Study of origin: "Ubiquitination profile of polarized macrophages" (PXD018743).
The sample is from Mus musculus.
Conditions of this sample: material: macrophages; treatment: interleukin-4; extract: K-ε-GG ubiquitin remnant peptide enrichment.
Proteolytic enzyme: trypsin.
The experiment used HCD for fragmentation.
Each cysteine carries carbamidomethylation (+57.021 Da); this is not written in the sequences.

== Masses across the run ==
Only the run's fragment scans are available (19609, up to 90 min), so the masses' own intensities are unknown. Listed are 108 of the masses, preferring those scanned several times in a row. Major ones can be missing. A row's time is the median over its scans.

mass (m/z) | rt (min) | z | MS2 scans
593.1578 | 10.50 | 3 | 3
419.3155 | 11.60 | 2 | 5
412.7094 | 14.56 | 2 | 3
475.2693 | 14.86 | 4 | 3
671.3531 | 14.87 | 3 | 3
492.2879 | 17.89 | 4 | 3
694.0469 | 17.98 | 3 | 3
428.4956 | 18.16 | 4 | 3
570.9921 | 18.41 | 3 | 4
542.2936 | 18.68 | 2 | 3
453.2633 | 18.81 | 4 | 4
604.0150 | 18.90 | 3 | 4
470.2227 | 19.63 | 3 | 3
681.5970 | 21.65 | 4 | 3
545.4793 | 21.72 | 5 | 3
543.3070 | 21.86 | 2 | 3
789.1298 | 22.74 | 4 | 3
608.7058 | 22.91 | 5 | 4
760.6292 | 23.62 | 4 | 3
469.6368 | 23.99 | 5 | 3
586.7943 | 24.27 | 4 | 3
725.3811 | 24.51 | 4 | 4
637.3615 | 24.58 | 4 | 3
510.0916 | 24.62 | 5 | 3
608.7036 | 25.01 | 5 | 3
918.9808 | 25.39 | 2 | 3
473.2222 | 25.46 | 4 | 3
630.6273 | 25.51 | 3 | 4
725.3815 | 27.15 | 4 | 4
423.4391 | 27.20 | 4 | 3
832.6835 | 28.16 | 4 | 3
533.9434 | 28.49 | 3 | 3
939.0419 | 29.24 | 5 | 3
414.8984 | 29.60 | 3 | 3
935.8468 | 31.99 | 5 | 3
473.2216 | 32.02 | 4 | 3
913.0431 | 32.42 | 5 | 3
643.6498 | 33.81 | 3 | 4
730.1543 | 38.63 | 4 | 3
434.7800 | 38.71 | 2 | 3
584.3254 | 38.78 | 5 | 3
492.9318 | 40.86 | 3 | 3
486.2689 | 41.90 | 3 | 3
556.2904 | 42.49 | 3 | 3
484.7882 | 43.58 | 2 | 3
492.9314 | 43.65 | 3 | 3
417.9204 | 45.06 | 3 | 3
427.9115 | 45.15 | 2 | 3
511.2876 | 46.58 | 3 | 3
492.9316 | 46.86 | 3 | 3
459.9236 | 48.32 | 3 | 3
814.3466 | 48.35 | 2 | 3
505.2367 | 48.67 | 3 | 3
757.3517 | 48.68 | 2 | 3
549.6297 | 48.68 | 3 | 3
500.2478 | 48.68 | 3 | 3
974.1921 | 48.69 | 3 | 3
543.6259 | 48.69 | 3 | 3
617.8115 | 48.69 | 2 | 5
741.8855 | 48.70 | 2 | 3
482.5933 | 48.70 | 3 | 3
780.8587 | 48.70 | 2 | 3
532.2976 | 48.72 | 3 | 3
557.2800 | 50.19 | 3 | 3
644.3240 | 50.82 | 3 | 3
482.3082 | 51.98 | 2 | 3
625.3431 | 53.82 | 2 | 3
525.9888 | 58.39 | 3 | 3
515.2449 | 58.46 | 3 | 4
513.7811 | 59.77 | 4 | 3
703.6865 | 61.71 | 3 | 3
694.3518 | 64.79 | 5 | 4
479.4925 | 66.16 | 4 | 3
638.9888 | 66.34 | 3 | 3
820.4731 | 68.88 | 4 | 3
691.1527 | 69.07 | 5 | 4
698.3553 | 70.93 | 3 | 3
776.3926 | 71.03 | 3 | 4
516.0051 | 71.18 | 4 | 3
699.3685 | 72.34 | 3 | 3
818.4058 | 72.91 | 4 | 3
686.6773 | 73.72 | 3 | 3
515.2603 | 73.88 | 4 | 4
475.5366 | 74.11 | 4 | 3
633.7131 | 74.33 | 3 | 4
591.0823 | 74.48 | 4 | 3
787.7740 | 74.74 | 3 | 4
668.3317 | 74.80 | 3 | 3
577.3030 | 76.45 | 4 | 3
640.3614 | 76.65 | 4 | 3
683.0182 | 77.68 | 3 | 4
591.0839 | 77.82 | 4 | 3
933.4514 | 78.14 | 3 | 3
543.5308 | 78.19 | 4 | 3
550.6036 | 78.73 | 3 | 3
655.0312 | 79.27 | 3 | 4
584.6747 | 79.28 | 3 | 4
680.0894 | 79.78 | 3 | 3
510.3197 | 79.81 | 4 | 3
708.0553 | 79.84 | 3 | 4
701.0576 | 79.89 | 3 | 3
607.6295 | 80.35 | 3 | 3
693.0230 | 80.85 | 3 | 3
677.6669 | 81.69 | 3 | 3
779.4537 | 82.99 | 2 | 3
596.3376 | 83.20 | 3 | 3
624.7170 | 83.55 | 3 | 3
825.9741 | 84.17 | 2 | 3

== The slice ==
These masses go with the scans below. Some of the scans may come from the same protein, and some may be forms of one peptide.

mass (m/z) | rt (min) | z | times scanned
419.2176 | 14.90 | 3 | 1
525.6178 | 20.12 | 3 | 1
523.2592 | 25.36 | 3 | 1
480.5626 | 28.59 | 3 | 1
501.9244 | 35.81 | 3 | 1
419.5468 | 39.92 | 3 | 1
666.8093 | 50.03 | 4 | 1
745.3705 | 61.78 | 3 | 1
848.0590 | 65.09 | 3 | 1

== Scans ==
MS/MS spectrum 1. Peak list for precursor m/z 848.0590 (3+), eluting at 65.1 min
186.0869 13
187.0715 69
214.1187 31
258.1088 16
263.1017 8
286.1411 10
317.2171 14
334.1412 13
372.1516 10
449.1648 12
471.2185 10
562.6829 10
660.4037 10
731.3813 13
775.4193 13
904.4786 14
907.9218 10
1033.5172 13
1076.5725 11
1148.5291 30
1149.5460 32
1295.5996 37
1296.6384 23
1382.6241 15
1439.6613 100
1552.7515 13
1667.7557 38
Suggested sequence: GEVNAADAFDIGSFDEEDTK(gg)GIK, 0.99
From: Beta-adrenergic receptor kinase 1 (Grk2, Q99MK8) (or a close relative)
Peak assignments: int NA = 186.0869, b2 = 187.0715, int VN = 214.1187, int AAD = 258.1088, int FD = 263.1017, b3 = 286.1411, y3 = 317.2171, int DAF = 334.1412, int NAAD = 372.1516, int DAFD = 449.1648, b5 = 471.2185, y5 = 660.4037, y6 = 775.4193, y7 = 904.4786, y15++ = 907.9218, y8 = 1033.5172, y9 = 1148.5291, y10 = 1295.5996, y11 = 1382.6241, y12 = 1439.6613, y13 = 1552.7515, y14 = 1667.7557

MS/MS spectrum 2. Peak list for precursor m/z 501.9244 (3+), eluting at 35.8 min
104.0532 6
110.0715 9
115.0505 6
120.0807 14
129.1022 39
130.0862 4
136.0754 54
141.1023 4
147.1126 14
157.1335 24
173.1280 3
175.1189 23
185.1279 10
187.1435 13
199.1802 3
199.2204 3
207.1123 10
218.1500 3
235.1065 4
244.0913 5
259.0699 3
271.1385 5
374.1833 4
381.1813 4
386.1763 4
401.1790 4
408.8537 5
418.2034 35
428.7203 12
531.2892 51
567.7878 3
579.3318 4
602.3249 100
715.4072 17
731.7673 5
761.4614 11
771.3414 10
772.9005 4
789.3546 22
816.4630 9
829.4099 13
Suggested sequence: MK(gg)QGETLALNER, 0.99
From: Beta-adrenergic receptor kinase 1 (Grk2, Q99MK8) (or a close relative)
Peak assignments: immonium M = 104.0532, int LA-CO = 157.1335, y1 = 175.1189, int LA = 185.1279, int NE = 244.0913, b2 = 374.1833, b6-H2O++ = 386.1763, y3-NH3 = 401.1790, y3 = 418.2034, y4 = 531.2892, y5 = 602.3249, y6 = 715.4072, b6-H2O = 771.3414, b6 = 789.3546, y7 = 816.4630

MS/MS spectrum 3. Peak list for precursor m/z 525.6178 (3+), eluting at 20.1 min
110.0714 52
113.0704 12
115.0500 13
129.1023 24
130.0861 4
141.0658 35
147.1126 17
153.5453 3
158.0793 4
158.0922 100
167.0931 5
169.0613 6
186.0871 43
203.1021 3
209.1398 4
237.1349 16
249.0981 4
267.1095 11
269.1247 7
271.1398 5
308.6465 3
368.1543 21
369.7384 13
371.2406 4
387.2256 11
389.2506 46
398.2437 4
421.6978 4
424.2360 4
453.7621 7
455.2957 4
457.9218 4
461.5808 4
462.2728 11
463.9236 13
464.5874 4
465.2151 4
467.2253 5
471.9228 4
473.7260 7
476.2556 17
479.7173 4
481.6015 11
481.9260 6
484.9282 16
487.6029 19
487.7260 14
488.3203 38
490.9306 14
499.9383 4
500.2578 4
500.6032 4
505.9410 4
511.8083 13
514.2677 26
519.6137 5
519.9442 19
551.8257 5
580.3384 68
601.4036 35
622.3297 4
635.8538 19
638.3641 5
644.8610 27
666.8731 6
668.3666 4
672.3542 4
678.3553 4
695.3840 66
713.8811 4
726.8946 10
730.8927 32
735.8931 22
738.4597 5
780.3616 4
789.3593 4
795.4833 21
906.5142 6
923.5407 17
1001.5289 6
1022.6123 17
Suggested sequence: NATEHVQGHLVK(gg)K, 0.99
From: Beta-adrenergic receptor kinase 1 (Grk2, Q99MK8)
Peak assignments: immonium H = 110.0714, y1-H2O = 129.1023, y1-NH3 = 130.0861, y1 = 147.1126, a2 = 158.0922, b2-NH3 = 169.0613, b2 = 186.0871, int HV-CO = 209.1398, int HV = 237.1349, int EH-H2O = 249.0981, int EH = 267.1095, b3-H2O = 269.1247, int TEH = 368.1543, y5++ = 369.7384, y2-H2O = 371.2406, y2 = 389.2506, y6++ = 398.2437, y7-NH3++ = 453.7621, int LVK(gg) = 455.2957, y7++ = 462.2728, y11+++ = 463.9236, int TEHV = 467.2253, y12+++ = 487.6029, b9++ = 487.7260, y3 = 488.3203, y8++ = 511.8083, precursor-H2O+++ = 519.6137, precursor-NH3+++ = 519.9442, y9++ = 580.3384, y4 = 601.4036, y10-H2O++ = 635.8538, y10++ = 644.8610, y11++ = 695.3840, y5 = 738.4597, b7 = 780.3616, y6 = 795.4833, y7-NH3 = 906.5142, y7 = 923.5407, y8 = 1022.6123

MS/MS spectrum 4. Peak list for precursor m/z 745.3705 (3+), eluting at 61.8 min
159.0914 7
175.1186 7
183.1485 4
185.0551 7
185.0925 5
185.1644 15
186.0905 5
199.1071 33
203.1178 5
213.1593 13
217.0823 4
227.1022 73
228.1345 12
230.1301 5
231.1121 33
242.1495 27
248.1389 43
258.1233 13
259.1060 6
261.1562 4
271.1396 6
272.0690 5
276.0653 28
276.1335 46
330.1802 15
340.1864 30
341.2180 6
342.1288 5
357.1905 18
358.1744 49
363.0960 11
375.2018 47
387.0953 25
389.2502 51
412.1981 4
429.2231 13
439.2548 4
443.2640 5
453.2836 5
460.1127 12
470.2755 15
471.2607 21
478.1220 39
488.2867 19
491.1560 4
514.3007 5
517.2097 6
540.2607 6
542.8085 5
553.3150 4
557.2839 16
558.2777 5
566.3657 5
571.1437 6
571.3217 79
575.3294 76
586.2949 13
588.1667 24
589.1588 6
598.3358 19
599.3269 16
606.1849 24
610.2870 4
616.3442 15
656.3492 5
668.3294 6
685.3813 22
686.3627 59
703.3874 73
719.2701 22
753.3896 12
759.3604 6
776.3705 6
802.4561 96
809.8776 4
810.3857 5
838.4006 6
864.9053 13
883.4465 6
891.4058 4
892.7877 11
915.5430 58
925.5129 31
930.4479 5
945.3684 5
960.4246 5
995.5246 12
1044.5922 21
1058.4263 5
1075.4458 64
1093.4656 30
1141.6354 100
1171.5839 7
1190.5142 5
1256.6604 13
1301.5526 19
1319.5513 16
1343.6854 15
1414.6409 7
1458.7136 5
Suggested sequence: QFVLQCDSDPELVQWK(gg)K, 0.99
From: Beta-adrenergic receptor kinase 1 (Grk2, Q99MK8)
Peak assignments: immonium W = 159.0914, int VL-CO = 185.1644, int PE-CO = 199.1071, int VL = 213.1593, int PE = 227.1022, int VQ = 228.1345, int LQ = 242.1495, a2 = 248.1389, b2-H2O = 258.1233, b2-NH3 = 259.1060, int CD = 276.0653, b2 = 276.1335, int PEL = 340.1864, int VLQ = 341.2180, int DPE = 342.1288, b3-H2O = 357.1905, b3-NH3 = 358.1744, int CDS = 363.0960, b3 = 375.2018, y2 = 389.2502, int WK(gg) = 429.2231, int PELV = 439.2548, b4-H2O = 470.2755, b4-NH3 = 471.2607, int CDSD = 478.1220, b4 = 488.2867, int QCDS = 491.1560, int LQCD = 517.2097, int QWK(gg) = 557.2839, y8++ = 571.3217, y3 = 575.3294, b5-H2O = 598.3358, b5 = 616.3442, int VQWK(gg) = 656.3492, y4-H2O = 685.3813, y4-NH3 = 686.3627, y4 = 703.3874, int PELVQW = 753.3896, b6 = 776.3705, y5 = 802.4561, y12++ = 809.8776, y12++ iso1 = 810.3857, y13-H2O++ = 864.9053, b7 = 891.4058, y6 = 915.5430, y14++ = 930.4479, b8-H2O = 960.4246, b9-H2O = 1075.4458, b9 = 1093.4656, y8 = 1141.6354, b10 = 1190.5142, y9 = 1256.6604, b11-H2O = 1301.5526, b11 = 1319.5513, y10 = 1343.6854, b12-H2O = 1414.6409, y11 = 1458.7136

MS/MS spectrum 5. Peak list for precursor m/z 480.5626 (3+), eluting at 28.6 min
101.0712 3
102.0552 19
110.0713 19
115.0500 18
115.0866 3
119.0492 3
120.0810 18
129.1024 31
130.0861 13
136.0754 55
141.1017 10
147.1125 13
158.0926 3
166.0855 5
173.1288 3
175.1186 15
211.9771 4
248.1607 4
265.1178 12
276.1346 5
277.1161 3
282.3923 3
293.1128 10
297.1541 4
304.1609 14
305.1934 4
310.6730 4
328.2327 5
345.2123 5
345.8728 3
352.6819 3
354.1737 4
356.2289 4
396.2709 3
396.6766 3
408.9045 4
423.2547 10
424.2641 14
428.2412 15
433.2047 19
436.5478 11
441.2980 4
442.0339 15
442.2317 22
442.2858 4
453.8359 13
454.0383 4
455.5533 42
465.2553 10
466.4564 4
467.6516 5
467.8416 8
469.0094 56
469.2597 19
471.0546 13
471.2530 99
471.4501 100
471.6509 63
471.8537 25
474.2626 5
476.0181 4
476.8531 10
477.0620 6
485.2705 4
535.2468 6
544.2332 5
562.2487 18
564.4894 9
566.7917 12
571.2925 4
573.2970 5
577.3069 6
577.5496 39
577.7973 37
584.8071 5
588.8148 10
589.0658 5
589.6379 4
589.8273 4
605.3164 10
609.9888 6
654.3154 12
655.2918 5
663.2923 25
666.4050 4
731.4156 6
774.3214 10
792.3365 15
Suggested sequence: YEK(gg)LETEEER, 0.90
From: Beta-adrenergic receptor kinase 1 (Grk2, Q99MK8)
Peak assignments: immonium E = 102.0552, immonium Y = 136.0754, y1-NH3 = 158.0926, y1 = 175.1186, a2 = 265.1178, b2 = 293.1128, y2 = 304.1609, y6++ = 396.6766, y3 = 433.2047, b3 = 535.2468, y4-H2O = 544.2332, y4 = 562.2487, y5 = 663.2923, y6-H2O = 774.3214, y6 = 792.3365

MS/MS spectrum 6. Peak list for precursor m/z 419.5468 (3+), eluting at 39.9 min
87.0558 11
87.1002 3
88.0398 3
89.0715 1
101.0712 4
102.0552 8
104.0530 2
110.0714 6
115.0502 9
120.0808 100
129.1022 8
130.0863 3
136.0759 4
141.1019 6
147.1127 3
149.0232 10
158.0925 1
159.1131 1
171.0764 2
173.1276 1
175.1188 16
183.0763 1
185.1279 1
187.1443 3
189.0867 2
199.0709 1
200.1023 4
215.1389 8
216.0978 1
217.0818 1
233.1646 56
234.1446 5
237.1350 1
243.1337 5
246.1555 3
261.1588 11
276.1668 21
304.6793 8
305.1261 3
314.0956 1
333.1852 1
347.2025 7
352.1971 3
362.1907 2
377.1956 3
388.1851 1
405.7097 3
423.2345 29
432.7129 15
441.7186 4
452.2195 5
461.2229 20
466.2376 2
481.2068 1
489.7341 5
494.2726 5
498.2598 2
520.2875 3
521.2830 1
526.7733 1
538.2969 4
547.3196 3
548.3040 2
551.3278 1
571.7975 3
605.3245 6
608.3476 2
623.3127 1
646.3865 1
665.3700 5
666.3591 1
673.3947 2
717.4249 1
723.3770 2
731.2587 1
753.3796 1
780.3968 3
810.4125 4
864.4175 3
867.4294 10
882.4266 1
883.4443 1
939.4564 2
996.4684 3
Suggested sequence: FIESDK(gg)FTR, 0.99
From: Beta-adrenergic receptor kinase 1 (Grk2, Q99MK8)
Peak assignments: immonium D = 88.0398, immonium E = 102.0552, immonium F = 120.0808, y1-NH3 = 158.0925, y1 = 175.1188, int ES-CO = 189.0867, int ES-H2O = 199.0709, int IE-CO = 215.1389, int ES = 217.0818, a2 = 233.1646, int IE = 243.1337, b2 = 261.1588, y2 = 276.1668, y4++ = 333.1852, y3 = 423.2345, y7-H2O++ = 489.7341, y4 = 665.3700, y5 = 780.3968, y6 = 867.4294, y7 = 996.4684

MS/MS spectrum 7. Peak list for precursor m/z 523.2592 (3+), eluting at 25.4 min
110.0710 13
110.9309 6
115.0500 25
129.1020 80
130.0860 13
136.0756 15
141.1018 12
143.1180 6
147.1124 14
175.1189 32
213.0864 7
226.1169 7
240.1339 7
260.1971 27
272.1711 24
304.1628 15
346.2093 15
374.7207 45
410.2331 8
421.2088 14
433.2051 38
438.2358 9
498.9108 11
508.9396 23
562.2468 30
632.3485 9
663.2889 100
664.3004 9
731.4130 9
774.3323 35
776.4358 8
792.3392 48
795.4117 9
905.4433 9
Against scan 5, the neutral mass is about 128.09 Da heavier. The peaks in common include that scan's y1, y2, y3, y4, y5 and y6. Shifted by that mass: that scan's b2 to 421.2088 (b3 here).
Suggested sequence: KYEK(gg)LETEEER, 0.98
From: Beta-adrenergic receptor kinase 1 (Grk2, Q99MK8)
Peak assignments: immonium Y = 136.0756, y1 = 175.1189, y2 = 304.1628, b3 = 421.2088, y3 = 433.2051, y4 = 562.2468, y5 = 663.2889, y6-H2O = 774.3323, b5 = 776.4358, y6 = 792.3392

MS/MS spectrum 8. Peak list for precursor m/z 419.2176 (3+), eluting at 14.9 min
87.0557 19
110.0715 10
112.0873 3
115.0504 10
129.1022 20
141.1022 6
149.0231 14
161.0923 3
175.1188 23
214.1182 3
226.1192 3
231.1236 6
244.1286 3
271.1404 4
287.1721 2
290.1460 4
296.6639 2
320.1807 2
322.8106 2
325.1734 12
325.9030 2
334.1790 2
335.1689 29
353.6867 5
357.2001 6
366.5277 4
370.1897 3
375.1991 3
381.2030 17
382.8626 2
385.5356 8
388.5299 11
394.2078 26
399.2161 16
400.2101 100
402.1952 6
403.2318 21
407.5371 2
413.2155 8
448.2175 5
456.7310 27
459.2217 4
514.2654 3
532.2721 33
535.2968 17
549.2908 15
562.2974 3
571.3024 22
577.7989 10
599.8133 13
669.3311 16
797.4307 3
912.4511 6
Suggested sequence: TK(gg)DKHEIDR, 0.99
From: Beta-adrenergic receptor kinase 1 (Grk2, Q99MK8) (or a close relative)
Peak assignments: immonium H = 110.0715, immonium R-NH3 = 112.0873, y1 = 175.1188, y2 = 290.1460, y5++ = 335.1689, b5-H2O++ = 353.6867, y8+++ = 385.5356, y6++ = 399.2161, y3 = 403.2318, precursor-H2O+++ = 413.2155, y7-NH3++ = 448.2175, y7++ = 456.7310, b3 = 459.2217, y4-H2O = 514.2654, y4 = 532.2721, y8++ = 577.7989, y5 = 669.3311, y6 = 797.4307, y7 = 912.4511

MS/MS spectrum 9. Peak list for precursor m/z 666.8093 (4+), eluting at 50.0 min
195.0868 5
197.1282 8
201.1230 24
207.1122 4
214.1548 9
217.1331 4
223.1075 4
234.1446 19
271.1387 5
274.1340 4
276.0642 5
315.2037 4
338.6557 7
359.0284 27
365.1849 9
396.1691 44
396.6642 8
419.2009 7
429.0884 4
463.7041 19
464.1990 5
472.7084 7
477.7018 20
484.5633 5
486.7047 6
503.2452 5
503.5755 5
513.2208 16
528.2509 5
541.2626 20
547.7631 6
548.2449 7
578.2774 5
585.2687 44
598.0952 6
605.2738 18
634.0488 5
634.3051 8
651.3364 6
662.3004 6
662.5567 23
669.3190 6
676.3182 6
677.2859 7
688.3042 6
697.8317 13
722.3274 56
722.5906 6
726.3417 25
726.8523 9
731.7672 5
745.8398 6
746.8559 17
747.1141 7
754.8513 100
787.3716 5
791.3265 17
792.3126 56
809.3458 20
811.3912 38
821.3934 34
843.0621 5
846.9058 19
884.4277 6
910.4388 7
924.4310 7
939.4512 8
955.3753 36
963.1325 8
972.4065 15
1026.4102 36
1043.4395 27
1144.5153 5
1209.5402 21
Suggested sequence: QLGHEEDYALGK(gg)DCIVHGYMSK, 0.99
From: Beta-adrenergic receptor kinase 1 (Grk2, Q99MK8)
Peak assignments: int GH = 195.0868, a2 = 214.1548, y2 = 234.1446, b5-H2O++ = 274.1340, int DC = 276.0642, b6-H2O++ = 338.6557, y3 = 365.1849, b7-H2O++ = 396.1691, b7-NH3++ = 396.6642, b4-NH3 = 419.2009, b8-H2O++ = 477.7018, y11+++ = 484.5633, b8++ = 486.7047, y12+++ = 503.5755, b9-H2O++ = 513.2208, y4 = 528.2509, y13+++ = 541.2626, y9++ = 547.7631, b5-NH3 = 548.2449, y5 = 585.2687, y10++ = 605.2738, precursor-H2O++++ = 662.3004, precursor-NH3++++ = 662.5567, b6-NH3 = 677.2859, y6 = 722.3274, y11++ = 726.3417, y12-H2O++ = 745.8398, y12++ = 754.8513, b7-H2O = 791.3265, b7-NH3 = 792.3126, b7 = 809.3458, y13++ = 811.3912, y7 = 821.3934, y14++ = 846.9058, b8-NH3 = 955.3753, b8 = 972.4065, b9-NH3 = 1026.4102, b9 = 1043.4395, y10 = 1209.5402

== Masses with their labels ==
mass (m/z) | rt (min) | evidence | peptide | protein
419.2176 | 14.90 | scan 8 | TK(gg)DKHEIDR | Grk2 (or a close relative)
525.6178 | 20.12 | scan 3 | NATEHVQGHLVK(gg)K | Grk2
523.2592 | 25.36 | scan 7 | KYEK(gg)LETEEER | Grk2
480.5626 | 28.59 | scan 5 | YEK(gg)LETEEER | Grk2
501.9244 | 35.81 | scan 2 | MK(gg)QGETLALNER | Grk2 (or a close relative)
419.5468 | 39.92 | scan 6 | FIESDK(gg)FTR | Grk2
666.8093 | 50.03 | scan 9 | QLGHEEDYALGK(gg)DCIVHGYMSK | Grk2
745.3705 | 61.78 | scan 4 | QFVLQCDSDPELVQWK(gg)K | Grk2
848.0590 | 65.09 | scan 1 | GEVNAADAFDIGSFDEEDTK(gg)GIK | Grk2 (or a close relative)

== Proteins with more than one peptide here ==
- Scans 1, 2, 3, 4, 5, 6, 7, 8 and 9: 9 peptides of Beta-adrenergic receptor kinase 1 (Grk2, Q99MK8). These scans cover residues 91-101, 127-139, 165-173, 229-240, 396-404, 475-497, 546-567 and 629-645 of its 689 residues. 3 of the peptides could also come from a close relative.